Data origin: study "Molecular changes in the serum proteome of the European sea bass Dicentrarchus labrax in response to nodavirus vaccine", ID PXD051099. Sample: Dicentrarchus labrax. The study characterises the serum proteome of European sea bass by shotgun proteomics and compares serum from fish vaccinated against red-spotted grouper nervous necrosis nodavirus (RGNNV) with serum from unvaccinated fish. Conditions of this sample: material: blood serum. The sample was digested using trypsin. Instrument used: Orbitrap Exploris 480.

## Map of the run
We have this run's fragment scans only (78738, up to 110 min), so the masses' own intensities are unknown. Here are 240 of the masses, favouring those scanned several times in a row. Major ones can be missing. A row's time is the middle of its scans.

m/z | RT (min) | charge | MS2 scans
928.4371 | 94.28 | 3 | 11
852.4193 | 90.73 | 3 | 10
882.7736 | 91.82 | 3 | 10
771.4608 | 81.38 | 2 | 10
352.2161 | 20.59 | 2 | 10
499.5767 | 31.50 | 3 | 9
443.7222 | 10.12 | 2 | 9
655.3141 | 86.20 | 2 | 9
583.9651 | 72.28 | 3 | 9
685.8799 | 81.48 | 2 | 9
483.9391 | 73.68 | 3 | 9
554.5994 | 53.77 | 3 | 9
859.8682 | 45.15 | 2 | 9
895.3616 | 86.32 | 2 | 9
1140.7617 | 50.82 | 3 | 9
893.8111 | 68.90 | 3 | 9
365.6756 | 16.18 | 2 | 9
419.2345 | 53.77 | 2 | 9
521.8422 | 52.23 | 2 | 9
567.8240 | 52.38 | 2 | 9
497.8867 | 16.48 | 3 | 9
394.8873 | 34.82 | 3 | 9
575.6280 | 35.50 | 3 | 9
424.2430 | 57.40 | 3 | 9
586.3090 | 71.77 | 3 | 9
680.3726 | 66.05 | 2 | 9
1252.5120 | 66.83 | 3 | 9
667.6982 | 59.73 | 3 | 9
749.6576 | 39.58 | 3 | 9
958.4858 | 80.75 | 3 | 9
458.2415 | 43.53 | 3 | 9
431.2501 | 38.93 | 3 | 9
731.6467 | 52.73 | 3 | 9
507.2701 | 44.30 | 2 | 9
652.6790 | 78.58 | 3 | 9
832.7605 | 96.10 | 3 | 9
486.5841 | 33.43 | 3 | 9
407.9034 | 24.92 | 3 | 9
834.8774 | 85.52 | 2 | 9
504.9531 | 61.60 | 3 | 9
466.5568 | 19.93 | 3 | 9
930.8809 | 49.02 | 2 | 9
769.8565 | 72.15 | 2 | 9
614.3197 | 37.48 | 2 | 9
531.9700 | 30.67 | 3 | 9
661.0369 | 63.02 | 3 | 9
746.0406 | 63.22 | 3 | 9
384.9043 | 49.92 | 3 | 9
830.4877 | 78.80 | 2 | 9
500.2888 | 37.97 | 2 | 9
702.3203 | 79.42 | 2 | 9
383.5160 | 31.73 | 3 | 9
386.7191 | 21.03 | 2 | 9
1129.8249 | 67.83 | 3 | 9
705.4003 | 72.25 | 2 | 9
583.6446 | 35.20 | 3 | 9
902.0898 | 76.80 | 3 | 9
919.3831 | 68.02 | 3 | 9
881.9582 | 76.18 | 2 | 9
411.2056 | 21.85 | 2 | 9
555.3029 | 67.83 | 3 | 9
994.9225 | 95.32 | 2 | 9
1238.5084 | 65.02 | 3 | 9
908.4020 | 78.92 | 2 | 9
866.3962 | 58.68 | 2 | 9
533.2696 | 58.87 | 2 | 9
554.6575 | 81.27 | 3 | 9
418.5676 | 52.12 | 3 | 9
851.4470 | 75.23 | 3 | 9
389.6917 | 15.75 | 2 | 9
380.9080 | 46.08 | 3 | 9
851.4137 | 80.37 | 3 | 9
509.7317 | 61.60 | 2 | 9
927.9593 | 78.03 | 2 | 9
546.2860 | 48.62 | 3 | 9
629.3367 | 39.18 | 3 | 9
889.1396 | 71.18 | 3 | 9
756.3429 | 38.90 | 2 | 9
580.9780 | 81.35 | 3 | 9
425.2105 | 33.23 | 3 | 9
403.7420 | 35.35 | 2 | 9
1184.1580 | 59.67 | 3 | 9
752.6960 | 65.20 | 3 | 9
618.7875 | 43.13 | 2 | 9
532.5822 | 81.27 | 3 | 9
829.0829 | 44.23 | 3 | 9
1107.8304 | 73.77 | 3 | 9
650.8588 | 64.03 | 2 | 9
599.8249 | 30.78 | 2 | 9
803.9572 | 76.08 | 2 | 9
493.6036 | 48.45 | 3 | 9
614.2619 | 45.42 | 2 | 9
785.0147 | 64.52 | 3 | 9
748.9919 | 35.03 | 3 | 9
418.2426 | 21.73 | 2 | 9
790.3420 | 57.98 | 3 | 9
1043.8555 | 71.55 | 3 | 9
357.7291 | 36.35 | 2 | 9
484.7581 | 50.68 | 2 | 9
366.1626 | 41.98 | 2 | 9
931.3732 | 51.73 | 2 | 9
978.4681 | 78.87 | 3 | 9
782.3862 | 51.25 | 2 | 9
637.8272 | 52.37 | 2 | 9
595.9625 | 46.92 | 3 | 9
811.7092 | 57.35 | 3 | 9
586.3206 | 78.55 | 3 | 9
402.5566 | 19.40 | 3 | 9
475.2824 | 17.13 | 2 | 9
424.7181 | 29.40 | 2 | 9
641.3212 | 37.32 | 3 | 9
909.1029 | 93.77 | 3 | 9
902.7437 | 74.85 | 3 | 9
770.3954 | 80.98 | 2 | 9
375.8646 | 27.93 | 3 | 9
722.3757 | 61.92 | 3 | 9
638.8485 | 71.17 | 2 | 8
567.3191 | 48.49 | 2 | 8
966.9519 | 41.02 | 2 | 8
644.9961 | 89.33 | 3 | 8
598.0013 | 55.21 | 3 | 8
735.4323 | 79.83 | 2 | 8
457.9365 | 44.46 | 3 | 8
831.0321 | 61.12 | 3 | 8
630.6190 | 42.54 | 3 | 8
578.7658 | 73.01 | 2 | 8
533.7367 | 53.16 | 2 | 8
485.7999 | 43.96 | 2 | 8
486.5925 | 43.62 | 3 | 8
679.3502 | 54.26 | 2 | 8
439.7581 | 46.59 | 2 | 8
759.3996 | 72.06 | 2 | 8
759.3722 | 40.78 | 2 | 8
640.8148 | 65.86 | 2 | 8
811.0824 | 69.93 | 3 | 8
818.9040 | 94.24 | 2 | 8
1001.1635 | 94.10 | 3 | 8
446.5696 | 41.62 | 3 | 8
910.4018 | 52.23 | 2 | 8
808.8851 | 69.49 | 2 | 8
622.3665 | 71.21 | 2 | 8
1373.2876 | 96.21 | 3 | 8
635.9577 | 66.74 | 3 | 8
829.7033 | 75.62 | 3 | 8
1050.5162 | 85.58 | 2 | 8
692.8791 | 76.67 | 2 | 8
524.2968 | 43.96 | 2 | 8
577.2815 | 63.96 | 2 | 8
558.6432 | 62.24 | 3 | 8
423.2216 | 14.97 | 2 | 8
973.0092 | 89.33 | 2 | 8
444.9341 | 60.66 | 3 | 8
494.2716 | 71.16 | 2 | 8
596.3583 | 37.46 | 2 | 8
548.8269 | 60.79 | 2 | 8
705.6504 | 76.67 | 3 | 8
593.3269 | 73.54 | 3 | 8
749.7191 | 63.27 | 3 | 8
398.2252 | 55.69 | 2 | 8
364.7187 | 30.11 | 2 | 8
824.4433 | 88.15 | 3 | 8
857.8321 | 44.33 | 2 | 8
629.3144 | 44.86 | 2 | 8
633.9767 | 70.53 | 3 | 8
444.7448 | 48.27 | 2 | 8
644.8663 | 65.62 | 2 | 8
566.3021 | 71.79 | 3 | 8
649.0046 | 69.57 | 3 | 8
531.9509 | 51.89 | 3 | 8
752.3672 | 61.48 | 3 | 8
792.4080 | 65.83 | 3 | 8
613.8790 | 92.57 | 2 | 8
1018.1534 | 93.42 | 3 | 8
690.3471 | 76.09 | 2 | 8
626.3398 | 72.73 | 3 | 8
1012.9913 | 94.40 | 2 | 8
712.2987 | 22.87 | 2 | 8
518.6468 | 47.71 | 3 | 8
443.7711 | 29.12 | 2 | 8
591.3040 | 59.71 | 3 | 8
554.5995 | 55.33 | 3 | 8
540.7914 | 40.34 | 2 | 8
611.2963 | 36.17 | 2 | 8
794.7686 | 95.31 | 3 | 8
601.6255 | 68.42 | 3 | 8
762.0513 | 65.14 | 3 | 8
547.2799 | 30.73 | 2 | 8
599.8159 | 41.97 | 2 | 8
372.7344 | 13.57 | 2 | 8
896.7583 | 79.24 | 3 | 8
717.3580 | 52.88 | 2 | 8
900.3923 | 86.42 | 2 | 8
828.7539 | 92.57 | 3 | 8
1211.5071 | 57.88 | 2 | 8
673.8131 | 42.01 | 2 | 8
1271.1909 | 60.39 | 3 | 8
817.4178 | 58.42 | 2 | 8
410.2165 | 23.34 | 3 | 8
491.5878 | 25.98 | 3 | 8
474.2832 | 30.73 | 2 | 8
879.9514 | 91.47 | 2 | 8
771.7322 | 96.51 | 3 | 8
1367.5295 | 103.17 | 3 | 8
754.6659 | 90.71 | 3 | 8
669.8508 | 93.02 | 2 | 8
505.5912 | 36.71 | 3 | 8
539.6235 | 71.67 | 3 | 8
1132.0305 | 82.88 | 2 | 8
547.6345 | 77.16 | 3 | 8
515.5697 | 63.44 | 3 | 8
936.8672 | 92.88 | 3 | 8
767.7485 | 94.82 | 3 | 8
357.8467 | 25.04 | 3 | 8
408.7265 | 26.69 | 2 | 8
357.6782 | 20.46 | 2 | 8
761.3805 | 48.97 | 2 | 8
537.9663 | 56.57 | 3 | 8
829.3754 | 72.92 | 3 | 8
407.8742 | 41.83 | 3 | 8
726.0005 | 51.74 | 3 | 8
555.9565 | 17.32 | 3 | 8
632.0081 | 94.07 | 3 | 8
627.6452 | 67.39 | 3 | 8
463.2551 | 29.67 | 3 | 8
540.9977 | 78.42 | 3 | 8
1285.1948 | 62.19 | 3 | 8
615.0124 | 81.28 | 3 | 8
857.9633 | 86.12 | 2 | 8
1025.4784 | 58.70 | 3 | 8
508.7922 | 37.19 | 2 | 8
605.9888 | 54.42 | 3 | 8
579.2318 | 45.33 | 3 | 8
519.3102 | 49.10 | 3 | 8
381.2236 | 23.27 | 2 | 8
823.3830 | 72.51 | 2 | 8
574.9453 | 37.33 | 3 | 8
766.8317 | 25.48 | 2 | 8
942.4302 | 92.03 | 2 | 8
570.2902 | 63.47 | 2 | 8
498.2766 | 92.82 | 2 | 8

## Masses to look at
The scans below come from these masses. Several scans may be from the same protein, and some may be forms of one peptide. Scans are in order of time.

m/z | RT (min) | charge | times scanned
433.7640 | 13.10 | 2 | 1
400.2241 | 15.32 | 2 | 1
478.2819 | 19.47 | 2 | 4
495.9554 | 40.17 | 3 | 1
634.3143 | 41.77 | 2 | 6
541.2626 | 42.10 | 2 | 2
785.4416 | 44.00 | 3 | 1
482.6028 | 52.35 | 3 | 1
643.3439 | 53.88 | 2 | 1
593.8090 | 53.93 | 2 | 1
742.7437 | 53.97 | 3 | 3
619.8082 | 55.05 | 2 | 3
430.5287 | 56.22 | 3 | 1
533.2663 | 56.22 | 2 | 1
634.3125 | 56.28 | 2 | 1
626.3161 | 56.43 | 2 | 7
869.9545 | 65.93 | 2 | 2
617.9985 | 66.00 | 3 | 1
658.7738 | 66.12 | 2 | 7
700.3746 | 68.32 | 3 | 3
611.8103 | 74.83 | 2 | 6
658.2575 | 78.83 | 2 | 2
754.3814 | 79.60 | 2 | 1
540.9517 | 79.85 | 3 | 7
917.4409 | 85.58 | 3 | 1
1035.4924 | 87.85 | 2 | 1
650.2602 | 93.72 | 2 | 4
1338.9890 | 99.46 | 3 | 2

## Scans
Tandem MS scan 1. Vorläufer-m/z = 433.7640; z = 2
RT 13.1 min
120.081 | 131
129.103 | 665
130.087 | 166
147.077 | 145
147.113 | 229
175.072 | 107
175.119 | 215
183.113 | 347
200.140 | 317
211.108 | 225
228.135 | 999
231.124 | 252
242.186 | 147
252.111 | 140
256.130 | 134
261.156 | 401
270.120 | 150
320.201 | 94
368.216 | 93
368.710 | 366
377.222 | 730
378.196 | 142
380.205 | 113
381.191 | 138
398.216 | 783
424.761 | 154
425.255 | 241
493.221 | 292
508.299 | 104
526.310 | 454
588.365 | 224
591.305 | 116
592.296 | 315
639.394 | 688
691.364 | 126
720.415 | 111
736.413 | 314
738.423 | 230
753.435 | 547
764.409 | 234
Best match: LNLKHNK
Estimated probability: 99%
From: LRRCT domain-containing protein (LOC127367924, A0A8C4H426)
Annotation:
| m/z | ion |
|---|---|
| 129.103 | y1-H2O |
| 130.087 | y1-NH3 |
| 147.113 | y1 |
| 200.140 | a2 |
| 211.108 | b2-NH3 |
| 228.135 | b2 |
| 242.186 | internal LK |
| 252.111 | internal HN |
| 261.156 | y2 |
| 320.201 | y5²⁺ |
| 368.710 | y6-NH3²⁺ |
| 377.222 | y6²⁺ |
| 380.205 | y3-H2O |
| 381.191 | y3-NH3 |
| 398.216 | y3 |
| 424.761 | precursor-H2O²⁺ |
| 425.255 | precursor-NH3²⁺ |
| 508.299 | y4-H2O |
| 526.310 | y4 |
| 588.365 | b5-H2O |
| 639.394 | y5 |
| 720.415 | b6 |
| 736.413 | y6-NH3 |
| 753.435 | y6 |

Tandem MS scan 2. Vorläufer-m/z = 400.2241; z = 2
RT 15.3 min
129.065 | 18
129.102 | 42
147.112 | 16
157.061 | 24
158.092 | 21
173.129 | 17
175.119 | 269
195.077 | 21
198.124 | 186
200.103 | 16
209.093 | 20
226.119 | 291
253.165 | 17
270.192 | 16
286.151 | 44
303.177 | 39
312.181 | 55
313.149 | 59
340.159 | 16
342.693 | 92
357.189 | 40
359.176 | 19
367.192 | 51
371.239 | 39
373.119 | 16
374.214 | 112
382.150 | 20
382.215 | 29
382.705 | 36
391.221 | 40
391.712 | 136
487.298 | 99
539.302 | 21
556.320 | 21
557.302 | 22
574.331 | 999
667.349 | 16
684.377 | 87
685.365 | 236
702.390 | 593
Best match: PQSLAQR
Estimated probability: 99%
From: LRRCT domain-containing protein (LOC127367924, A0A8C4H426)
Annotation:
| m/z | ion |
|---|---|
| 158.092 | y1-NH3 |
| 175.119 | y1 |
| 198.124 | a2 |
| 200.103 | internal AQ |
| 209.093 | b2-NH3 |
| 226.119 | b2 |
| 286.151 | y2-NH3 |
| 303.177 | y2 |
| 313.149 | b3 |
| 342.693 | y6-H2O²⁺ |
| 357.189 | y3-NH3 |
| 374.214 | y3 |
| 391.221 | precursor-H2O²⁺ |
| 391.712 | precursor-NH3²⁺ |
| 487.298 | y4 |
| 556.320 | y5-H2O |
| 557.302 | y5-NH3 |
| 574.331 | y5 |
| 684.377 | y6-H2O |
| 685.365 | y6-NH3 |
| 702.390 | y6 |

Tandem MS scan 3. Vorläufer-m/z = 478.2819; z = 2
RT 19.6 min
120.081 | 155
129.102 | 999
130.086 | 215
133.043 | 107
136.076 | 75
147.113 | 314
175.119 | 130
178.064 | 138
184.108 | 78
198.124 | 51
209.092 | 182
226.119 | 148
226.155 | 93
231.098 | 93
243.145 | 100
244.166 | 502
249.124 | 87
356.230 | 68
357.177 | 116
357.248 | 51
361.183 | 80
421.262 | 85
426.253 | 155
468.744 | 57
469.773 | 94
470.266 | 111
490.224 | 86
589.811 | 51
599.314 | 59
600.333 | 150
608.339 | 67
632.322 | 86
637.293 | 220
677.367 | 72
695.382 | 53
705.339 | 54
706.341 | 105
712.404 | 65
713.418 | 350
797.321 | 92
Best match: NKINELPK
Estimated probability: 99%
From: LRRCT domain-containing protein (LOC127367924, A0A8C4H426)
Annotation:
| m/z | ion |
|---|---|
| 129.102 | y1-H2O |
| 130.086 | y1-NH3 |
| 147.113 | y1 |
| 226.119 | b2-NH3 |
| 226.155 | y2-H2O |
| 243.145 | b2 |
| 244.166 | y2 |
| 356.230 | b3 |
| 357.177 | internal INE |
| 357.248 | y3 |
| 421.262 | y7²⁺ |
| 469.773 | precursor-NH3²⁺ |
| 470.266 | b4 |
| 599.314 | b5 |
| 600.333 | y5 |
| 695.382 | b6-NH3 |
| 712.404 | b6 |
| 713.418 | y6 |

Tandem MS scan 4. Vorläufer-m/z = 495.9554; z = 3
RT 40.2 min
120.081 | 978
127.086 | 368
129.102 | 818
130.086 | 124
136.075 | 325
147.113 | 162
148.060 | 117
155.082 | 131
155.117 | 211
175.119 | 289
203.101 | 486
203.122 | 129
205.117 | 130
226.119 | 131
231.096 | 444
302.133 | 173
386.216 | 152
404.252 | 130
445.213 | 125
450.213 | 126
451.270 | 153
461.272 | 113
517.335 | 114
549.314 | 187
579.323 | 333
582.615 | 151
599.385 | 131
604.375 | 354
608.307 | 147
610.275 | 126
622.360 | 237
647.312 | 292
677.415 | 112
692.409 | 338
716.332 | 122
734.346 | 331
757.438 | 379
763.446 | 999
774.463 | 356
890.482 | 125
Best match: NKINELPKNLFR
Estimated probability: 90%
From: LRRCT domain-containing protein (LOC127367924, A0A8C4H426)
Annotation:
| m/z | ion |
|---|---|
| 120.081 | Imm-F |
| 175.119 | y1 |
| 226.119 | b2-NH3 |
| 549.314 | y4 |
| 622.360 | y10²⁺ |
| 677.415 | y5 |
| 757.438 | y6-NH3 |
| 774.463 | y6 |
Apparently also in the isolation window: FRVEDSFSLKEK, charge 3, m/z 495.60; its peaks: y1 147.113, y3 404.252, y4 517.335, b5 647.312, b6 734.346

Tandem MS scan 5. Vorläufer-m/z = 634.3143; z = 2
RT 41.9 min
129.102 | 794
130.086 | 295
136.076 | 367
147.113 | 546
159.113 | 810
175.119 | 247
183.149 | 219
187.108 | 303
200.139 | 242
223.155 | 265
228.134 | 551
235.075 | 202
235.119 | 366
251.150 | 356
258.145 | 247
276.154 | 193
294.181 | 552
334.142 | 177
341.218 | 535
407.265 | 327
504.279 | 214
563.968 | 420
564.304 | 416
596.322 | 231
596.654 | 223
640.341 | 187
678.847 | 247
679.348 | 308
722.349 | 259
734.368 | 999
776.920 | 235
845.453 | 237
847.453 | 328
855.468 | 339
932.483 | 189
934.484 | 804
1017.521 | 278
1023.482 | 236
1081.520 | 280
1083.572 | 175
Best match: SVM[Oxidation]SLTESELR
Estimated probability: 99%
From: LRRCT domain-containing protein (LOC127367924, A0A8C4H426)
Annotation:
| m/z | ion |
|---|---|
| 159.113 | a2 |
| 175.119 | y1 |
| 187.108 | b2 |
| 334.142 | b3 |
| 504.279 | y4 |
| 734.368 | y6 |
| 847.453 | y7 |
| 934.484 | y8 |
| 1017.521 | y9-CH4SO |
| 1081.520 | y9 |

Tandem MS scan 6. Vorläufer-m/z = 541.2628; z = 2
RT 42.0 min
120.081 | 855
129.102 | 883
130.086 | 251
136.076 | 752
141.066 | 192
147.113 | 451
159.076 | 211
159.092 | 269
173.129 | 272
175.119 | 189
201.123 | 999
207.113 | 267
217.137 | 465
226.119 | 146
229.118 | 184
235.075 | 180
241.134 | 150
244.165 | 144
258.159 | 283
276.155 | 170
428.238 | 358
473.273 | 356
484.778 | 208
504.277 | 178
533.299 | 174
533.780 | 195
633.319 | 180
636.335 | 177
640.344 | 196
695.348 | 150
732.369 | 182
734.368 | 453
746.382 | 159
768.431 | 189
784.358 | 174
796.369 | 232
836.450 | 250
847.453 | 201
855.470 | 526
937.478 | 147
Against scan 5, this peptide measures about 186.10 Da lighter. Shared peaks include that scan's y1, y4, y6 and y7.
Best match: M[Oxidation]SLTESELR
Estimated probability: 90%
From: LRRCT domain-containing protein (LOC127367924, A0A8C4H426)
Annotation:
| m/z | ion |
|---|---|
| 175.119 | y1 |
| 235.075 | b2 |
| 504.277 | y4 |
| 633.319 | y5 |
| 734.368 | y6 |
| 847.453 | y7 |

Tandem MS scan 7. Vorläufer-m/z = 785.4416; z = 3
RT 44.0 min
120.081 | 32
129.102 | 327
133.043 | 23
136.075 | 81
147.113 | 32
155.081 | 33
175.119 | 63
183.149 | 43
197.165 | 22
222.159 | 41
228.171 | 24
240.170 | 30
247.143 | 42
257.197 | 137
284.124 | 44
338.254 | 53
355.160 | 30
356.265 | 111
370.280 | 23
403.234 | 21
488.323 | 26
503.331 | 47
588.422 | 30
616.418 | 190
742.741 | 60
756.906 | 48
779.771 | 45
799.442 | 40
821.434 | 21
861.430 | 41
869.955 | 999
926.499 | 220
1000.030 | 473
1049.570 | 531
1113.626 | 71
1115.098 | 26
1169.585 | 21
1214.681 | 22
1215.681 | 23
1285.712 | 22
Best match: KKVFLPENIVC[Carbamidomethyl]ARPQSLAQR
Estimated probability: 90%
From: LRRCT domain-containing protein (LOC127367924, A0A8C4H426)
Annotation:
| m/z | ion |
|---|---|
| 120.081 | Imm-F |
| 129.102 | b2²⁺ |
| 133.043 | Imm-C(cam) |
| 175.119 | y1 |
| 228.171 | internal KV |
| 240.170 | b2-NH3 |
| 247.143 | internal VF |
| 257.197 | b2 |
| 338.254 | b3-H2O |
| 356.265 | b3 |
| 488.323 | internal KVFL |
| 503.331 | b4 |
| 588.422 | a5 |
| 616.418 | b5 |
| 742.741 | y19³⁺ |
| 756.906 | y13²⁺ |
| 779.771 | precursor-NH3³⁺ |
| 799.442 | y7 |
| 821.434 | y14²⁺ |
| 869.955 | y15²⁺ |
| 926.499 | y16²⁺ |
| 1000.030 | y17²⁺ |
| 1049.570 | y18²⁺ |
| 1169.585 | y10-NH3 |

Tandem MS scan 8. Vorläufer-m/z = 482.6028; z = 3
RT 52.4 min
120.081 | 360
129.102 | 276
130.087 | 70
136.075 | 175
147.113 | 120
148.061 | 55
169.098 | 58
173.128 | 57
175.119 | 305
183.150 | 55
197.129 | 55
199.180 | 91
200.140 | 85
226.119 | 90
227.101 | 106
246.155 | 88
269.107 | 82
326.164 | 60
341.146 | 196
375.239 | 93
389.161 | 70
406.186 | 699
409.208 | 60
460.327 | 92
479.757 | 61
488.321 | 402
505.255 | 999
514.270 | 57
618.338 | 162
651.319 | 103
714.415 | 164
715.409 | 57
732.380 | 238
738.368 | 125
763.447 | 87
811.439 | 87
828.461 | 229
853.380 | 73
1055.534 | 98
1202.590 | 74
Best match: KVFLPENIVC[Carbamidomethyl]AR
Estimated probability: 99%
From: LRRCT domain-containing protein (LOC127367924, A0A8C4H426)
Annotation:
| m/z | ion |
|---|---|
| 120.081 | Imm-F |
| 175.119 | y1 |
| 227.101 | internal PE |
| 246.155 | y2 |
| 341.146 | internal PEN |
| 375.239 | b3 |
| 389.161 | y3-NH3 |
| 406.186 | y3 |
| 460.327 | a4 |
| 488.321 | b4 |
| 505.255 | y4 |
| 618.338 | y5 |
| 714.415 | b6 |
| 732.380 | y6 |
| 811.439 | b7-NH3 |
| 828.461 | b7 |

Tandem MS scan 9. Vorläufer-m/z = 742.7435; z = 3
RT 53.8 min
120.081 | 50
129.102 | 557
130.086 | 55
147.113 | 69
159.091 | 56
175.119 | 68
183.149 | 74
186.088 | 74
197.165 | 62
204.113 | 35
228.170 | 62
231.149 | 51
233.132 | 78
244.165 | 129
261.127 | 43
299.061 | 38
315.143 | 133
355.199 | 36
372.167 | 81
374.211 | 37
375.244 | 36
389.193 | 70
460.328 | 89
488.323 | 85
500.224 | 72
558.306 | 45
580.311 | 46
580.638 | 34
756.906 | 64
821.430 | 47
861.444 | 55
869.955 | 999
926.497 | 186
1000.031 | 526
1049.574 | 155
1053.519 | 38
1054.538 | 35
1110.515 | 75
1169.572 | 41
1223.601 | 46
Compared with scan 7, the neutral mass is about 128.09 Da lighter. The peaks in common include that scan's y1, y13²⁺, y14²⁺, y15²⁺, y16²⁺, y17²⁺ and y18²⁺. Moved by the same mass: that scan's b3 to 228.170 (b2 here), b4 to 375.244 (b3 here), b5 to 488.323 (b4 here).
Best match: KVFLPENIVC[Carbamidomethyl]ARPQSLAQR
Estimated probability: 90%
From: LRRCT domain-containing protein (LOC127367924, A0A8C4H426)
Annotation:
| m/z | ion |
|---|---|
| 120.081 | Imm-F |
| 175.119 | y1 |
| 228.170 | b2 |
| 374.211 | y3 |
| 375.244 | b3 |
| 460.328 | a4 |
| 488.323 | b4 |
| 756.906 | y13²⁺ |
| 821.430 | y14²⁺ |
| 869.955 | y15²⁺ |
| 926.497 | y16²⁺ |
| 1000.031 | y17²⁺ |
| 1049.574 | y18²⁺ |

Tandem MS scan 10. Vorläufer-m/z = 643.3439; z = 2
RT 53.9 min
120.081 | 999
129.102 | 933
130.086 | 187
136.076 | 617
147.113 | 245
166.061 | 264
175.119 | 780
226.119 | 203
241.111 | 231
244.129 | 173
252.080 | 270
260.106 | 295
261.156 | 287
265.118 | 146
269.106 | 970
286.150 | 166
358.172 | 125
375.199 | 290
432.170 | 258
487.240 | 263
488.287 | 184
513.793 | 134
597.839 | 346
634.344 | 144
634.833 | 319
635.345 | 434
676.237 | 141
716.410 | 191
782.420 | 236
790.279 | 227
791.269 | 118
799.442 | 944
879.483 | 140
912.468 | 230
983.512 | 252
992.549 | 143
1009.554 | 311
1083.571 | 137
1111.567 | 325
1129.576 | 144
Best match: VC[Carbamidomethyl]ARPQSLAQR
Estimated probability: 99%
From: LRRCT domain-containing protein (LOC127367924, A0A8C4H426)
Annotation:
| m/z | ion |
|---|---|
| 175.119 | y1 |
| 260.106 | b2 |
| 286.150 | y2-NH3 |
| 487.240 | b4 |
| 513.793 | y9²⁺ |
| 634.344 | precursor-H2O²⁺ |
| 634.833 | precursor-NH3²⁺ |
| 782.420 | y7-NH3 |
| 799.442 | y7 |
| 912.468 | b8 |
| 983.512 | b9 |
| 1009.554 | y9-NH3 |
| 1083.571 | a10 |
| 1111.567 | b10 |

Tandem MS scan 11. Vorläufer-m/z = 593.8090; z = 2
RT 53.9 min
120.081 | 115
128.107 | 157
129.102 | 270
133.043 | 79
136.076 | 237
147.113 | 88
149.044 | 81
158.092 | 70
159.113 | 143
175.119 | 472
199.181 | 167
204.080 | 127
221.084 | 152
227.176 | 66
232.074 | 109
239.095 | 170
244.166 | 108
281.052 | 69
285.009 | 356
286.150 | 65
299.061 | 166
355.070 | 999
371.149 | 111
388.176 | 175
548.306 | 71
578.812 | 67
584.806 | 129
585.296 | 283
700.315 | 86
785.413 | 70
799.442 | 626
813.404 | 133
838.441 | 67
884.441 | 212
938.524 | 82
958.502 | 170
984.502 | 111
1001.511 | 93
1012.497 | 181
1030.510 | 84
Compared with scan 10, this peptide measures about 99.07 Da lighter. Recurring here: scan 10's y1 and y7. Moved by the same mass: that scan's b4 to 388.176 (b3 here), b8 to 813.404 (b7 here), b9 to 884.441 (b8 here), b10 to 1012.497 (b9 here).
Best match: C[Carbamidomethyl]ARPQSLAQR
Estimated probability: 99%
From: LRRCT domain-containing protein (LOC127367924, A0A8C4H426)
Annotation:
| m/z | ion |
|---|---|
| 133.043 | a1 |
| 158.092 | y1-NH3 |
| 175.119 | y1 |
| 204.080 | a2 |
| 232.074 | b2 |
| 286.150 | y2-NH3 |
| 371.149 | b3-NH3 |
| 388.176 | b3 |
| 584.806 | precursor-H2O²⁺ |
| 585.296 | precursor-NH3²⁺ |
| 700.315 | b6 |
| 785.413 | a7 |
| 799.442 | y7 |
| 813.404 | b7 |
| 884.441 | b8 |
| 938.524 | y8-NH3 |
| 984.502 | a9 |
| 1012.497 | b9 |

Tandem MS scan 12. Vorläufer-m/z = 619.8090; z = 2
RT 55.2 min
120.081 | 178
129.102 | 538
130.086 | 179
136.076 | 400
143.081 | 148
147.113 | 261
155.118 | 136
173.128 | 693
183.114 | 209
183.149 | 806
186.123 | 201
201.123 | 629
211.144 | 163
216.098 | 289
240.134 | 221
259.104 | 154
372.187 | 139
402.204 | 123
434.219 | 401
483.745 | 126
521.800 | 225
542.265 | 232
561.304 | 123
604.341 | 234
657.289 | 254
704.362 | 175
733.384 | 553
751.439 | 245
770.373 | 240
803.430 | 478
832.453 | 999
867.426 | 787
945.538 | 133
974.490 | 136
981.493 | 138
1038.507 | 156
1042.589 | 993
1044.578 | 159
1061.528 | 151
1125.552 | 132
Best match: LSGNPLDFM[Oxidation]TK
Estimated probability: 99%
From: LRRCT domain-containing protein (LOC127367924, A0A8C4H426)
Annotation:
| m/z | ion |
|---|---|
| 120.081 | Imm-F |
| 129.102 | y1-H2O |
| 130.086 | y1-NH3 |
| 147.113 | y1 |
| 173.128 | a2 |
| 183.114 | b2-H2O |
| 201.123 | b2 |
| 240.134 | b3-H2O |
| 259.104 | internal SGN |
| 372.187 | b4 |
| 434.219 | y7²⁺ |
| 542.265 | y4 |
| 657.289 | y5 |
| 770.373 | y6 |
| 803.430 | y7-CH4SO |
| 867.426 | y7 |
| 974.490 | y9-CH4SO |
| 1061.528 | y10-CH4SO |

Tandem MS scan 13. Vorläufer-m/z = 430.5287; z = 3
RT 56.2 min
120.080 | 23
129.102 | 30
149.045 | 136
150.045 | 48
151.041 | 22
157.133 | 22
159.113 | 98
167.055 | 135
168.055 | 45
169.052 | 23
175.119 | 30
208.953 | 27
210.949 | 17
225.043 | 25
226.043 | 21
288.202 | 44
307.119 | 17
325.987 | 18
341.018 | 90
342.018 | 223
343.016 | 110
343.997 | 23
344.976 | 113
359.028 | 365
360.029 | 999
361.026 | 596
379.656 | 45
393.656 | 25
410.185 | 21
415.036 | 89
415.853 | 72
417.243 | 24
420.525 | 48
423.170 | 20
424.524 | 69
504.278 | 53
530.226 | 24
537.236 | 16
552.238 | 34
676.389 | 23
Best match: SVMSLTESELR, carrying a calcium ion in place of two protons (+37.947 Da) at an undetermined site
Estimated probability: 40%
Not ruled out: anything else, 60%
From: LRRCT domain-containing protein (LOC127367924, A0A8C4H426), if the peptide is right
Annotation:
| m/z | ion |
|---|---|
| 159.113 | a2 |
| 175.119 | y1 |
| 288.202 | y2 |
| 417.243 | y3 |
| 424.524 | precursor-H2O³⁺ |
| 504.278 | y4 |
| 552.238 | y9²⁺ |

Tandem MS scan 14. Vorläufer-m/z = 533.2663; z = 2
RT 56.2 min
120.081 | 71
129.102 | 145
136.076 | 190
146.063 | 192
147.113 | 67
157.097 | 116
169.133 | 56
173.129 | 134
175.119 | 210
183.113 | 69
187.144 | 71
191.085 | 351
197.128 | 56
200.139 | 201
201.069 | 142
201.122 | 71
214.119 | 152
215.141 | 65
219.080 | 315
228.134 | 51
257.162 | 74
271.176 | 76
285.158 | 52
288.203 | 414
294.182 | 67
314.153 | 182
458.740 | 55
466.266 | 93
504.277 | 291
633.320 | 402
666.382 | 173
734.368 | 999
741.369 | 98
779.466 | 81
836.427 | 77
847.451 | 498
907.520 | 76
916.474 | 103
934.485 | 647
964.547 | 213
Relative to scan 6, this peptide measures about 15.99 Da lighter. The peaks in common include that scan's y1, y4, y5, y6 and y7. Moved by the same mass: scan 6's b2 to 219.080.
Best match: MSLTESELR
Estimated probability: 99%
From: LRRCT domain-containing protein (LOC127367924, A0A8C4H426)
Annotation:
| m/z | ion |
|---|---|
| 173.129 | internal SL-CO |
| 175.119 | y1 |
| 183.113 | internal SL-H2O |
| 187.144 | internal LT-CO |
| 191.085 | a2 |
| 197.128 | internal LT-H2O |
| 201.069 | b2-H2O |
| 201.122 | internal SL |
| 215.141 | internal LT |
| 219.080 | b2 |
| 271.176 | y2-NH3 |
| 288.203 | y2 |
| 314.153 | b3-H2O |
| 458.740 | y8-H2O²⁺ |
| 504.277 | y4 |
| 633.320 | y5 |
| 734.368 | y6 |
| 847.451 | y7 |
| 916.474 | y8-H2O |
| 934.485 | y8 |

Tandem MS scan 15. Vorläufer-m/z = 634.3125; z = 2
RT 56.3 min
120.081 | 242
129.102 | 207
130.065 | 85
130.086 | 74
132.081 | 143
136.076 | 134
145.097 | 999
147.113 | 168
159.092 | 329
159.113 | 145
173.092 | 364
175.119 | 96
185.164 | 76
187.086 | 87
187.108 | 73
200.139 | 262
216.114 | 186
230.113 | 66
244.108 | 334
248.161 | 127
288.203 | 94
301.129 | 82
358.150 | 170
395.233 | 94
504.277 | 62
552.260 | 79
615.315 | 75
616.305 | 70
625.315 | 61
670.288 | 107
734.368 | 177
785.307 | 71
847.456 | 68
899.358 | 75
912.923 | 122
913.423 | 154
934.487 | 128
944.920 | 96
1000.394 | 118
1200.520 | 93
The same precursor as scan 5, but 14 min later. Shared peaks include scan 5's b2, y1, y4, y6, y7 and y8.
Best match: SVM[Oxidation]SLTESELR
Estimated probability: 99%
From: LRRCT domain-containing protein (LOC127367924, A0A8C4H426)
Annotation:
| m/z | ion |
|---|---|
| 159.113 | a2 |
| 175.119 | y1 |
| 187.108 | b2 |
| 288.203 | y2 |
| 504.277 | y4 |
| 615.315 | y5-H2O |
| 734.368 | y6 |
| 847.456 | y7 |
| 934.487 | y8 |

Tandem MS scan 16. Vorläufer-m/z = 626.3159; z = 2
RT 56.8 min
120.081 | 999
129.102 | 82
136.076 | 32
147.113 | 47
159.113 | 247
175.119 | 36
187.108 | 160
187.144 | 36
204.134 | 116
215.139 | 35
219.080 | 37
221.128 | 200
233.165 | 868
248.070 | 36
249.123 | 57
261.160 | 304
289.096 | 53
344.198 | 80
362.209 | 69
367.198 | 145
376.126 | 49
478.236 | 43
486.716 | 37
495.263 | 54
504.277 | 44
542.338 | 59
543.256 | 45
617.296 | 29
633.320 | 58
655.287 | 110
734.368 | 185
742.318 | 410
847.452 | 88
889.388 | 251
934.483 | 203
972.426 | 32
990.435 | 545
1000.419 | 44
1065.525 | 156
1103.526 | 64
Relative to scan 15, the neutral mass is about 15.99 Da lighter. The peaks in common include that scan's b2, y1, y4, y6, y7 and y8.
Best match: SVMSLTESELR
Estimated probability: 99%
From: LRRCT domain-containing protein (LOC127367924, A0A8C4H426)
Annotation:
| m/z | ion |
|---|---|
| 159.113 | a2 |
| 175.119 | y1 |
| 187.108 | b2 |
| 504.277 | y4 |
| 633.320 | y5 |
| 734.368 | y6 |
| 847.452 | y7 |
| 934.483 | y8 |
| 1065.525 | y9 |
Apparently also in the isolation window: FLTFSC[Carbamidomethyl]QYGK, charge 2, m/z 625.80; its peaks: y1 147.113, y2 204.134, b2 261.160, b3 362.209, y3 367.198, y5 655.287, y6 742.318, y7 889.388, y8 990.435, y9 1103.526

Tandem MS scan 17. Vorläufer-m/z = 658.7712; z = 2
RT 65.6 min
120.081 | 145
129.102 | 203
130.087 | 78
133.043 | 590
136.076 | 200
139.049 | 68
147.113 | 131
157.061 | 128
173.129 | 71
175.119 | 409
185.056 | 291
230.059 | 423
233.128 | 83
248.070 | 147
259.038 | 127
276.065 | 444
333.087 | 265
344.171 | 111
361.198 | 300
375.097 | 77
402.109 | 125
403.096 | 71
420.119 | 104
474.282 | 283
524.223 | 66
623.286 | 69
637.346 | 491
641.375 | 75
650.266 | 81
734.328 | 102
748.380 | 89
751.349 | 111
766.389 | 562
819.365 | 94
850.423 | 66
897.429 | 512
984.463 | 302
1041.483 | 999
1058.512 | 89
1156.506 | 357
Best match: C[Carbamidomethyl]DGSMEYLWR
Estimated probability: 99%
From: LRRCT domain-containing protein (LOC127367924, A0A8C4H426)
Annotation:
| m/z | ion |
|---|---|
| 133.043 | a1 |
| 136.076 | Imm-Y |
| 175.119 | y1 |
| 248.070 | a2 |
| 276.065 | b2 |
| 333.087 | b3 |
| 344.171 | y2-NH3 |
| 361.198 | y2 |
| 402.109 | b4-H2O |
| 420.119 | b4 |
| 474.282 | y3 |
| 637.346 | y4 |
| 650.266 | precursor-NH3²⁺ |
| 748.380 | y5-H2O |
| 766.389 | y5 |
| 897.429 | y6 |
| 984.463 | y7 |
| 1041.483 | y8 |
| 1156.506 | y9 |

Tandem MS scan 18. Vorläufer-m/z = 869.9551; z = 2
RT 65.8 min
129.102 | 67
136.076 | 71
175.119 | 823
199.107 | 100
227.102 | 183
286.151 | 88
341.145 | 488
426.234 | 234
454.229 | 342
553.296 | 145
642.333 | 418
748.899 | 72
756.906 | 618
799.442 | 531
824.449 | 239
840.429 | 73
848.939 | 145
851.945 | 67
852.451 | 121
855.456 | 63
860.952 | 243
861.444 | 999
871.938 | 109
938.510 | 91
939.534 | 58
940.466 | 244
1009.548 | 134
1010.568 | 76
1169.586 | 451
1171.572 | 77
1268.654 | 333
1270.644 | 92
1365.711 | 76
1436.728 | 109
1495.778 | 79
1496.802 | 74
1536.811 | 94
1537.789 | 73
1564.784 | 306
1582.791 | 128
Compared with scan 10, this peptide measures about 453.22 Da heavier. Recurring here: scan 10's y1 and y7. Moved by the same mass: that scan's b4 to 940.466 (b8 here), b9 to 1436.728 (b13 here), b10 to 1564.784 (b14 here).
Best match: PENIVC[Carbamidomethyl]ARPQSLAQR
Estimated probability: 99%
From: LRRCT domain-containing protein (LOC127367924, A0A8C4H426)
Annotation:
| m/z | ion |
|---|---|
| 175.119 | y1 |
| 199.107 | a2 |
| 227.102 | b2 |
| 286.151 | y2-NH3 |
| 341.145 | b3 |
| 426.234 | a4 |
| 454.229 | b4 |
| 553.296 | b5 |
| 756.906 | y13²⁺ |
| 799.442 | y7 |
| 860.952 | precursor-H2O²⁺ |
| 861.444 | precursor-NH3²⁺ |
| 938.510 | y8-NH3 |
| 940.466 | b8 |
| 1009.548 | y9-NH3 |
| 1169.586 | y10-NH3 |
| 1268.654 | y11-NH3 |
| 1436.728 | b13 |
| 1495.778 | y13-NH3 |
| 1564.784 | b14 |

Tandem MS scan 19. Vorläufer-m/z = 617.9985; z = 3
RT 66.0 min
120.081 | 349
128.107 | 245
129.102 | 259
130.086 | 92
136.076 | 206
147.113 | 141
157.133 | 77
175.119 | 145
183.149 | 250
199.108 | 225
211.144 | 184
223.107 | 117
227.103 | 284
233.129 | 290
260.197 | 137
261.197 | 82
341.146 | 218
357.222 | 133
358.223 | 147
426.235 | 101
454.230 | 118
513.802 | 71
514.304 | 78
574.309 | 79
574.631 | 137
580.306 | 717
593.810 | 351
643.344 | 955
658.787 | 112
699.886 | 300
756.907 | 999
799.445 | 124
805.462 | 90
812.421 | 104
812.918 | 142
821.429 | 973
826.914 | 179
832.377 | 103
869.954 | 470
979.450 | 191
Against scan 18, this peptide measures about 113.08 Da heavier. The peaks in common include that scan's y1, y7 and y13²⁺. Moved by the same mass: that scan's b3 to 454.230 (b4 here).
Best match: LPENIVC[Carbamidomethyl]ARPQSLAQR
Estimated probability: 99%
From: LRRCT domain-containing protein (LOC127367924, A0A8C4H426)
Annotation:
| m/z | ion |
|---|---|
| 175.119 | y1 |
| 183.149 | a2 |
| 199.108 | internal PE-CO |
| 211.144 | b2 |
| 227.103 | internal PE |
| 341.146 | internal PEN |
| 426.235 | a4 |
| 454.230 | b4 |
| 580.306 | y15³⁺ |
| 593.810 | y10²⁺ |
| 643.344 | y11²⁺ |
| 699.886 | y12²⁺ |
| 756.907 | y13²⁺ |
| 799.445 | y7 |
| 812.421 | y14-H2O²⁺ |
| 812.918 | y14-NH3²⁺ |
| 821.429 | y14²⁺ |
| 869.954 | y15²⁺ |

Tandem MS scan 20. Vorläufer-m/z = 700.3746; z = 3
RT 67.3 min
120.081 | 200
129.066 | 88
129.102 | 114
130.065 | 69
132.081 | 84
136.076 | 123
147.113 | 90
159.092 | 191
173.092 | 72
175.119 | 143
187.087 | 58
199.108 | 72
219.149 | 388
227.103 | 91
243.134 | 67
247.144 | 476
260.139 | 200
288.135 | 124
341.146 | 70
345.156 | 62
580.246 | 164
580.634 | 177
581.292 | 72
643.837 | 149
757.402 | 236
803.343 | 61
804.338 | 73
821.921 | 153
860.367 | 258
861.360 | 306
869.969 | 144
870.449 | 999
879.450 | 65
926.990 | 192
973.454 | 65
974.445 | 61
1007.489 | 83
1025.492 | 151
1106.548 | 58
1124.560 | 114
Best match: VFLPENIVC[Carbamidomethyl]ARPQSLAQ[Deamidated]R
Estimated probability: 50%
Not ruled out: VFLPENIVC[Carbamidomethyl]ARPQ[Deamidated]SLAQR, 35%; anything else, 15%
Too few site-determining ions to place the modification firmly.
From: LRRCT domain-containing protein (LOC127367924, A0A8C4H426)
Annotation for the leading candidate:
| m/z | ion |
|---|---|
| 120.081 | Imm-F |
| 175.119 | y1 |
| 199.108 | internal PE-CO |
| 219.149 | a2 |
| 227.103 | internal PE |
| 247.144 | b2 |
| 341.146 | internal PEN |
| 580.634 | y15³⁺ |
| 643.837 | y11²⁺ |
| 757.402 | y13²⁺ |
| 821.921 | y14²⁺ |
| 870.449 | y15²⁺ |
| 926.990 | y16²⁺ |

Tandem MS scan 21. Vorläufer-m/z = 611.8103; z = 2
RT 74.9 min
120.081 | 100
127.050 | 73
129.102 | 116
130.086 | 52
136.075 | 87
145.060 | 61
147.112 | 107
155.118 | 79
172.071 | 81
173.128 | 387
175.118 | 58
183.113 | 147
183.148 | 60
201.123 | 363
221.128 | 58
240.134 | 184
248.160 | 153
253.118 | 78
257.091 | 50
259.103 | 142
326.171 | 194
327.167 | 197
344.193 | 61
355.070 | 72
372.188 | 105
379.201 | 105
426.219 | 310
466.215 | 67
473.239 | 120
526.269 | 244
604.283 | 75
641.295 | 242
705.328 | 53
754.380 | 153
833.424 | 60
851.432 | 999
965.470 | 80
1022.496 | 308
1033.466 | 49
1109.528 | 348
Relative to scan 12, the neutral mass is about 16.00 Da lighter. The peaks in common include that scan's b2, b4 and y1. Shifted by that mass, divided by the ion's charge: that scan's y4 to 526.269, y5 to 641.295, y6 to 754.380, y7 to 851.432, y7²⁺ to 426.219.
Best match: LSGNPLDFMTK
Estimated probability: 99%
From: LRRCT domain-containing protein (LOC127367924, A0A8C4H426)
Annotation:
| m/z | ion |
|---|---|
| 120.081 | Imm-F |
| 127.050 | internal SG-H2O |
| 129.102 | y1-H2O |
| 130.086 | y1-NH3 |
| 145.060 | internal SG |
| 147.112 | y1 |
| 172.071 | internal GN |
| 173.128 | a2 |
| 183.113 | b2-H2O |
| 201.123 | b2 |
| 240.134 | b3-H2O |
| 248.160 | y2 |
| 259.103 | internal SGN |
| 326.171 | internal PLD |
| 344.193 | a4 |
| 372.188 | b4 |
| 379.201 | y3 |
| 426.219 | y7²⁺ |
| 473.239 | internal PLDF |
| 526.269 | y4 |
| 604.283 | internal PLDFM |
| 641.295 | y5 |
| 705.328 | internal PLDFMT |
| 754.380 | y6 |
| 833.424 | y7-H2O |
| 851.432 | y7 |
| 965.470 | y8 |
| 1022.496 | y9 |
| 1109.528 | y10 |

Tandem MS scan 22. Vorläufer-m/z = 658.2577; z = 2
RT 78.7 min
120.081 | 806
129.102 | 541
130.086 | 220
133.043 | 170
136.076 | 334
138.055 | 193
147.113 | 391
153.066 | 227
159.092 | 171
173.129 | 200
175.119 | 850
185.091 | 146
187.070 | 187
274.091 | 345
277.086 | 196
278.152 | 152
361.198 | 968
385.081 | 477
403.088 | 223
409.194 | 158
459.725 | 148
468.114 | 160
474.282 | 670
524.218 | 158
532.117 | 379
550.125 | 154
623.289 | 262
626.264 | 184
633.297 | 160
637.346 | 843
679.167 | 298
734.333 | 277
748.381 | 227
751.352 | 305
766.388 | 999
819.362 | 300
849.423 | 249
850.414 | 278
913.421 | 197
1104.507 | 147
Against scan 17, this peptide measures about 1.03 Da lighter. Shared peaks include that scan's y1, y2, y3, y4 and y5.
Best match: C[Pyro-carbamidomethyl]DGSM[Oxidation]EYLWR
Estimated probability: 70%
Not ruled out: anything else, 30%
From: LRRCT domain-containing protein (LOC127367924, A0A8C4H426), if the peptide is right
Annotation:
| m/z | ion |
|---|---|
| 136.076 | Imm-Y |
| 159.092 | Imm-W |
| 175.119 | y1 |
| 277.086 | internal M[Oxidation]E |
| 361.198 | y2 |
| 385.081 | b4-H2O |
| 403.088 | b4 |
| 474.282 | y3 |
| 532.117 | b5-H2O |
| 550.125 | b5 |
| 637.346 | y4 |
| 679.167 | b6 |
| 748.381 | y5-H2O |
| 766.388 | y5 |
| 849.423 | y6-CH4SO |
| 913.421 | y6 |

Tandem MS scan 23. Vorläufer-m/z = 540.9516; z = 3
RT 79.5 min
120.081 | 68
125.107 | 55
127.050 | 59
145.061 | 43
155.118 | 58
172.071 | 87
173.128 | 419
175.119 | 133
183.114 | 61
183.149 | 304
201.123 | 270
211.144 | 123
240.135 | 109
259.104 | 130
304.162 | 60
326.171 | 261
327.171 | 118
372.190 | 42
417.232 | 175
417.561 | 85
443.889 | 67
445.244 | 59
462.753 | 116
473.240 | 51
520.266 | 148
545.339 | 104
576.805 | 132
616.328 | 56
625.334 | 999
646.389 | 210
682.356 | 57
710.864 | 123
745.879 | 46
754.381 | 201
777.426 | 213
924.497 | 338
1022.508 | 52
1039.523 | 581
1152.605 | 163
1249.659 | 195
Against scan 21, this peptide measures about 398.23 Da heavier. Recurring here: that scan's b2 and b4. Moved by the same mass: that scan's y1 to 545.339 (y4 here), y2 to 646.389 (y5 here), y3 to 777.426 (y6 here), y4 to 924.497 (y7 here), y5 to 1039.523 (y8 here).
Best match: LSGNPLDFMTKLER
Estimated probability: 99%
From: LRRCT domain-containing protein (LOC127367924, A0A8C4H426)
Annotation:
| m/z | ion |
|---|---|
| 120.081 | Imm-F |
| 127.050 | internal SG-H2O |
| 145.061 | internal SG |
| 172.071 | internal GN |
| 173.128 | a2 |
| 175.119 | y1 |
| 183.114 | b2-H2O |
| 183.149 | internal PL-CO |
| 201.123 | b2 |
| 211.144 | internal PL |
| 240.135 | b3-H2O |
| 259.104 | internal SGN |
| 304.162 | y2 |
| 326.171 | internal PLD |
| 372.190 | b4 |
| 462.753 | y7²⁺ |
| 473.240 | internal PLDF |
| 520.266 | y8²⁺ |
| 545.339 | y4 |
| 576.805 | y9²⁺ |
| 616.328 | y10-H2O²⁺ |
| 625.334 | y10²⁺ |
| 646.389 | y5 |
| 682.356 | y11²⁺ |
| 710.864 | y12²⁺ |
| 754.381 | y13²⁺ |
| 777.426 | y6 |
| 924.497 | y7 |
| 1039.523 | y8 |
| 1152.605 | y9 |
| 1249.659 | y10 |

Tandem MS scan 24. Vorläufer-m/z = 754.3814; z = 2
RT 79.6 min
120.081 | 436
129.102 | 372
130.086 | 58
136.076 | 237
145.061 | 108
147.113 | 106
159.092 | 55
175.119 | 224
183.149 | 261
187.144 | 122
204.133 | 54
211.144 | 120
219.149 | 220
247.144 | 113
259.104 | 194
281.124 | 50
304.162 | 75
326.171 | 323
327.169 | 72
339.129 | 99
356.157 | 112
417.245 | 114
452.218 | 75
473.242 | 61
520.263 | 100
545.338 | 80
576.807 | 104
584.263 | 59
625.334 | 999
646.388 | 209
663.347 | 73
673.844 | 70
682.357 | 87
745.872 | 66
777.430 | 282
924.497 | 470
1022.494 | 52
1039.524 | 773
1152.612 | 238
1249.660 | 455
Relative to scan 23, this peptide measures about 113.08 Da lighter. Recurring here: that scan's y7, y8, y8²⁺, y9, y9²⁺, y10, y10²⁺ and y11²⁺. Moved by the same mass: scan 23's b4 to 259.104 (b3 here).
Best match: SGNPLDFMTKLER
Estimated probability: 99%
From: LRRCT domain-containing protein (LOC127367924, A0A8C4H426)
Annotation:
| m/z | ion |
|---|---|
| 120.081 | Imm-F |
| 145.061 | b2 |
| 175.119 | y1 |
| 183.149 | internal PL-CO |
| 211.144 | internal PL |
| 259.104 | b3 |
| 304.162 | y2 |
| 326.171 | internal PLD |
| 339.129 | b4-NH3 |
| 356.157 | b4 |
| 417.245 | y3 |
| 452.218 | b5-NH3 |
| 473.242 | internal PLDF |
| 520.263 | y8²⁺ |
| 545.338 | y4 |
| 576.807 | y9²⁺ |
| 584.263 | b6 |
| 625.334 | y10²⁺ |
| 646.388 | y5 |
| 673.844 | y11-NH3²⁺ |
| 682.357 | y11²⁺ |
| 745.872 | precursor-NH3²⁺ |
| 777.430 | y6 |
| 924.497 | y7 |
| 1022.494 | y8-NH3 |
| 1039.524 | y8 |
| 1152.612 | y9 |
| 1249.660 | y10 |

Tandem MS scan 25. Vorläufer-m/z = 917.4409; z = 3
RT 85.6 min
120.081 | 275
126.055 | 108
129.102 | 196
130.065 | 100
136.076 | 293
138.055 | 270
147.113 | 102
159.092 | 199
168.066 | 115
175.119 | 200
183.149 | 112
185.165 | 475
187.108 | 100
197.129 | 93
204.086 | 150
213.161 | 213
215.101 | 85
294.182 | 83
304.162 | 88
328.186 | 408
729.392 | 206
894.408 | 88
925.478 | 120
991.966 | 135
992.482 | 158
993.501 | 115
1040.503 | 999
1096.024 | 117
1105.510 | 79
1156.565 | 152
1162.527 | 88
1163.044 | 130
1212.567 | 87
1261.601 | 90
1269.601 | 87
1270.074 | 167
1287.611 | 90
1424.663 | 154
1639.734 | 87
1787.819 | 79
Best match: VLDVDEPPVFSQHMYTFNVVEER
Estimated probability: 99%
From: Cadherin-5 (cdh5, A0A8C4H071)
Annotation:
| m/z | ion |
|---|---|
| 120.081 | Imm-F |
| 136.076 | Imm-Y |
| 175.119 | y1 |
| 185.165 | a2 |
| 187.108 | internal DV-CO |
| 197.129 | internal PV |
| 213.161 | b2 |
| 215.101 | internal DV |
| 294.182 | internal PPV |
| 304.162 | y2 |
| 328.186 | b3 |
| 991.966 | y16²⁺ |
| 993.501 | y8 |
| 1040.503 | y17²⁺ |
| 1096.024 | y18-H2O²⁺ |
| 1156.565 | y9 |
| 1162.527 | y19²⁺ |
| 1287.611 | y10 |
| 1424.663 | y11 |

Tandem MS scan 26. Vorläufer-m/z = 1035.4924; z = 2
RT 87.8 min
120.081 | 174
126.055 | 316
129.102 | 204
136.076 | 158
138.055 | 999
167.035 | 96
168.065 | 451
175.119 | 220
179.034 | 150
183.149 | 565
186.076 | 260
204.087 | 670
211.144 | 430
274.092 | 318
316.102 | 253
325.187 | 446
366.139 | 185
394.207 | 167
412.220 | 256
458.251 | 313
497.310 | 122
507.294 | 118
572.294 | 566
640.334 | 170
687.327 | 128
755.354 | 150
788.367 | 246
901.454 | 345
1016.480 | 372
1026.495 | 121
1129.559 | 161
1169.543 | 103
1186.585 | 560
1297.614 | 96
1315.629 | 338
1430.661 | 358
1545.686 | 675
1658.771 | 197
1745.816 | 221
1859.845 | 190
Best match: PLNSLDDEGLDLTDNPWR
Estimated probability: 99%
From: LRRCT domain-containing protein (LOC127367924, A0A8C4H426)
Annotation:
| m/z | ion |
|---|---|
| 175.119 | y1 |
| 183.149 | a2 |
| 211.144 | b2 |
| 325.187 | b3 |
| 394.207 | b4-H2O |
| 412.220 | b4 |
| 458.251 | y3 |
| 507.294 | b5-H2O |
| 572.294 | y4 |
| 640.334 | b6 |
| 687.327 | y5 |
| 755.354 | b7 |
| 788.367 | y6 |
| 901.454 | y7 |
| 1016.480 | y8 |
| 1026.495 | precursor-H2O²⁺ |
| 1129.559 | y9 |
| 1169.543 | b11 |
| 1186.585 | y10 |
| 1297.614 | y11-H2O |
| 1315.629 | y11 |
| 1430.661 | y12 |
| 1545.686 | y13 |
| 1658.771 | y14 |
| 1859.845 | y16 |

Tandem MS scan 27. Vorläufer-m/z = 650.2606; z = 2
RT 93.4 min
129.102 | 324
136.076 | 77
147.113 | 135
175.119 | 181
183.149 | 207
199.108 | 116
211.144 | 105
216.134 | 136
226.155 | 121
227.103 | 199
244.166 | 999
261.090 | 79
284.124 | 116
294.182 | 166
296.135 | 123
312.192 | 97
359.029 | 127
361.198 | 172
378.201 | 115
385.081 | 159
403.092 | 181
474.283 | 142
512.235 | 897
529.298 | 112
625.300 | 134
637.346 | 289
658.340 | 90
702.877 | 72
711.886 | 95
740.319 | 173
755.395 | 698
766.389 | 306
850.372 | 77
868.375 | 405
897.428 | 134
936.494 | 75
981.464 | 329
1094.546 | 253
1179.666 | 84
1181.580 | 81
Against scan 17, this peptide measures about 17.02 Da lighter. Recurring here: scan 17's y1, y2, y3, y4, y5 and y6. Shifted by that mass: scan 17's b4 to 403.092.
Best match: C[Pyro-carbamidomethyl]DGSMEYLWR
Estimated probability: 70%
Not ruled out: anything else, 30%
From: LRRCT domain-containing protein (LOC127367924, A0A8C4H426), if the peptide is right
Annotation:
| m/z | ion |
|---|---|
| 136.076 | Imm-Y |
| 175.119 | y1 |
| 361.198 | y2 |
| 385.081 | b4-H2O |
| 403.092 | b4 |
| 474.283 | y3 |
| 512.235 | y8-H2O²⁺ |
| 637.346 | y4 |
| 766.389 | y5 |
| 897.428 | y6 |

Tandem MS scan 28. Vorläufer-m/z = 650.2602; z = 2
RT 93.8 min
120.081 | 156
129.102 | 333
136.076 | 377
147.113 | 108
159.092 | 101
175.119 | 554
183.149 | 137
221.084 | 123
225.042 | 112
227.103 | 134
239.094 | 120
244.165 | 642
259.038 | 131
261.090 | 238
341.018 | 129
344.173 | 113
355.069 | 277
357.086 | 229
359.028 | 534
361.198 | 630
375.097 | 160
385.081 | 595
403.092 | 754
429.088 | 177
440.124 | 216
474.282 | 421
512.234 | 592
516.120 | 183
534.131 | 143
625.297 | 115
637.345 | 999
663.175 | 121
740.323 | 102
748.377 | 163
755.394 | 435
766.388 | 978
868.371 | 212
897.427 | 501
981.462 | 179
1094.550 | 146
Relative to scan 17, this peptide measures about 17.02 Da lighter. The peaks in common include scan 17's y1, y2, y3, y4, y5 and y6. Shifted by that mass: that scan's b2 to 259.038, b4 to 403.092.
Best match: C[Pyro-carbamidomethyl]DGSMEYLWR
Estimated probability: 75%
Not ruled out: anything else, 25%
From: LRRCT domain-containing protein (LOC127367924, A0A8C4H426), if the peptide is right
Annotation:
| m/z | ion |
|---|---|
| 136.076 | Imm-Y |
| 159.092 | Imm-W |
| 175.119 | y1 |
| 259.038 | b2 |
| 261.090 | internal ME |
| 344.173 | y2-NH3 |
| 361.198 | y2 |
| 375.097 | a4 |
| 385.081 | b4-H2O |
| 403.092 | b4 |
| 474.282 | y3 |
| 512.234 | y8-H2O²⁺ |
| 516.120 | b5-H2O |
| 534.131 | b5 |
| 637.345 | y4 |
| 663.175 | b6 |
| 748.377 | y5-H2O |
| 766.388 | y5 |
| 897.427 | y6 |

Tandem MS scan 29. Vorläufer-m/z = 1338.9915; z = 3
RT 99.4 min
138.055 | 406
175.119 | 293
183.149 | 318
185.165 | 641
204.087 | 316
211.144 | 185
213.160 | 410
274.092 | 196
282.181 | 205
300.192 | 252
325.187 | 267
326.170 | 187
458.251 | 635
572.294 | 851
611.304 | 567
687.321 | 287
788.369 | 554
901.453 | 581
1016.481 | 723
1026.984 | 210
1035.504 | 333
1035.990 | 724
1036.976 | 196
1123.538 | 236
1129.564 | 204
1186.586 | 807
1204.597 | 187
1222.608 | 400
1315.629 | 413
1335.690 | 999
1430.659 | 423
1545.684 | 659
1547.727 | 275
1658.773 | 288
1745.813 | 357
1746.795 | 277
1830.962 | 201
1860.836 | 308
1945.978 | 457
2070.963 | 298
Against scan 26, the neutral mass is about 1944.98 Da heavier. Shared peaks include scan 26's y7, y8, y9, y10, y11, y12, y13 and y14.
Best match: VLSLDDNQLSHIPDGLLDPLNSLDDEGLDLTDNPWR
Estimated probability: 99%
From: LRRCT domain-containing protein (LOC127367924, A0A8C4H426)
Annotation:
| m/z | ion |
|---|---|
| 175.119 | y1 |
| 183.149 | internal IP-CO |
| 185.165 | a2 |
| 211.144 | internal IP |
| 213.160 | b2 |
| 282.181 | b3-H2O |
| 300.192 | b3 |
| 325.187 | internal PLN |
| 326.170 | internal IPD |
| 458.251 | y3 |
| 572.294 | y4 |
| 611.304 | internal PDGLLD |
| 687.321 | y5 |
| 788.369 | y6 |
| 901.453 | y7 |
| 1016.481 | y8 |
| 1026.984 | y18-NH3²⁺ |
| 1129.564 | y9 |
| 1186.586 | y10 |
| 1204.597 | b11-H2O |
| 1222.608 | b11 |
| 1315.629 | y11 |
| 1335.690 | b12 |
| 1430.659 | y12 |
| 1545.684 | y13 |
| 1658.773 | y14 |
| 1745.813 | y15 |
| 1830.962 | b17 |
| 1945.978 | b18 |

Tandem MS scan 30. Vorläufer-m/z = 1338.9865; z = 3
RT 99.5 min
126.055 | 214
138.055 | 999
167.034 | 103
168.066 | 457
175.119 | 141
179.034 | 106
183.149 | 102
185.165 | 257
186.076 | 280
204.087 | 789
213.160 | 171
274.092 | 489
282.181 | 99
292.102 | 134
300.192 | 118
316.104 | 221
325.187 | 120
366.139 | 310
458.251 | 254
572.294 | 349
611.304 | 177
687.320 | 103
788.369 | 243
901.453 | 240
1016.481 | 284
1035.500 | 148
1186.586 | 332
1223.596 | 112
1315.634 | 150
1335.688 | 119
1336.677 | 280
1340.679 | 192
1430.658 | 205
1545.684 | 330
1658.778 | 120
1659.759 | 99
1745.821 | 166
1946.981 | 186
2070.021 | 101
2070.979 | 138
The same precursor as scan 29 and at about the same time. Recurring here: that scan's y6, y7, y8, y10, y11, y12, y13 and y14.
Best match: VLSLDDNQLSHIPDGLLDPLNSLDDEGLDLTDNPWR
Estimated probability: 90%
From: LRRCT domain-containing protein (LOC127367924, A0A8C4H426)
Annotation:
| m/z | ion |
|---|---|
| 175.119 | y1 |
| 185.165 | a2 |
| 213.160 | b2 |
| 282.181 | b3-H2O |
| 300.192 | b3 |
| 325.187 | internal PLN |
| 458.251 | y3 |
| 572.294 | y4 |
| 611.304 | internal PDGLLD |
| 687.320 | y5 |
| 788.369 | y6 |
| 901.453 | y7 |
| 1016.481 | y8 |
| 1035.500 | y18²⁺ |
| 1186.586 | y10 |
| 1315.634 | y11 |
| 1335.688 | b12 |
| 1430.658 | y12 |
| 1545.684 | y13 |
| 1658.778 | y14 |

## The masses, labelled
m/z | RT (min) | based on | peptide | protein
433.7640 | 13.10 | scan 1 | LNLKHNK | LRRCT domain-containing protein (A0A8C4H426)
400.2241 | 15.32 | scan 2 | PQSLAQR | LRRCT domain-containing protein (A0A8C4H426)
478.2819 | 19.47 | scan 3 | NKINELPK | LRRCT domain-containing protein (A0A8C4H426)
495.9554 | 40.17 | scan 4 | NKINELPKNLFR | LRRCT domain-containing protein (A0A8C4H426)
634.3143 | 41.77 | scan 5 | SVM[Oxidation]SLTESELR | LRRCT domain-containing protein (A0A8C4H426)
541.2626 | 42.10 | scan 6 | M[Oxidation]SLTESELR | LRRCT domain-containing protein (A0A8C4H426)
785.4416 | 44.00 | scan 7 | KKVFLPENIVC[Carbamidomethyl]ARPQSLAQR | LRRCT domain-containing protein (A0A8C4H426)
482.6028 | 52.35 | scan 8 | KVFLPENIVC[Carbamidomethyl]AR | LRRCT domain-containing protein (A0A8C4H426)
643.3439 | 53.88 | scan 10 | VC[Carbamidomethyl]ARPQSLAQR | LRRCT domain-containing protein (A0A8C4H426)
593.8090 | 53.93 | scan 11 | C[Carbamidomethyl]ARPQSLAQR | LRRCT domain-containing protein (A0A8C4H426)
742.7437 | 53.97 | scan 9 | KVFLPENIVC[Carbamidomethyl]ARPQSLAQR | LRRCT domain-containing protein (A0A8C4H426)
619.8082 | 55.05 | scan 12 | LSGNPLDFM[Oxidation]TK | LRRCT domain-containing protein (A0A8C4H426)
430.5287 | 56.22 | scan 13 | SVMSLTESELR with a calcium ion in place of two protons (+37.947 Da); the site is not settled (only a guess) | LRRCT domain-containing protein (A0A8C4H426), if the peptide is right
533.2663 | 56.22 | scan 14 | MSLTESELR | LRRCT domain-containing protein (A0A8C4H426)
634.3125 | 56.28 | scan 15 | SVM[Oxidation]SLTESELR | LRRCT domain-containing protein (A0A8C4H426)
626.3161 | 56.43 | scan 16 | SVMSLTESELR | LRRCT domain-containing protein (A0A8C4H426)
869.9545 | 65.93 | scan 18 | PENIVC[Carbamidomethyl]ARPQSLAQR | LRRCT domain-containing protein (A0A8C4H426)
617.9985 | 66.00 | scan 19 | LPENIVC[Carbamidomethyl]ARPQSLAQR | LRRCT domain-containing protein (A0A8C4H426)
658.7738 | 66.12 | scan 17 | C[Carbamidomethyl]DGSMEYLWR | LRRCT domain-containing protein (A0A8C4H426)
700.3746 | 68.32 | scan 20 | VFLPENIVC[Carbamidomethyl]ARPQSLAQ[Deamidated]R (site uncertain) | LRRCT domain-containing protein (A0A8C4H426)
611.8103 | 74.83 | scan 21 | LSGNPLDFMTK | LRRCT domain-containing protein (A0A8C4H426)
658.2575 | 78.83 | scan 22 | C[Pyro-carbamidomethyl]DGSM[Oxidation]EYLWR (uncertain) | LRRCT domain-containing protein (A0A8C4H426), if the peptide is right
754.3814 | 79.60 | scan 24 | SGNPLDFMTKLER | LRRCT domain-containing protein (A0A8C4H426)
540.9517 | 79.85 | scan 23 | LSGNPLDFMTKLER | LRRCT domain-containing protein (A0A8C4H426)
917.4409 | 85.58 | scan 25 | VLDVDEPPVFSQHMYTFNVVEER | cdh5
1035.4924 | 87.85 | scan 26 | PLNSLDDEGLDLTDNPWR | LRRCT domain-containing protein (A0A8C4H426)
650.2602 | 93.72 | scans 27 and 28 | C[Pyro-carbamidomethyl]DGSMEYLWR (uncertain) | LRRCT domain-containing protein (A0A8C4H426), if the peptide is right
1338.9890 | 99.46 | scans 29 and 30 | VLSLDDNQLSHIPDGLLDPLNSLDDEGLDLTDNPWR | LRRCT domain-containing protein (A0A8C4H426)

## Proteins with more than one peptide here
- Scans 1, 2, 3, 4, 5, 6, 7, 8, 9, 10, 11, 12, 14, 15, 16, 17, 18, 19, 20, 21, 23, 24, 26, 29 and 30: 20 peptides of LRRCT domain-containing protein (LOC127367924, A0A8C4H426). These scans cover residues 186-206, 229-240, 247-292 and 299-329 of its 332 residues. Scans 13, 22, 27 and 28 may belong here too.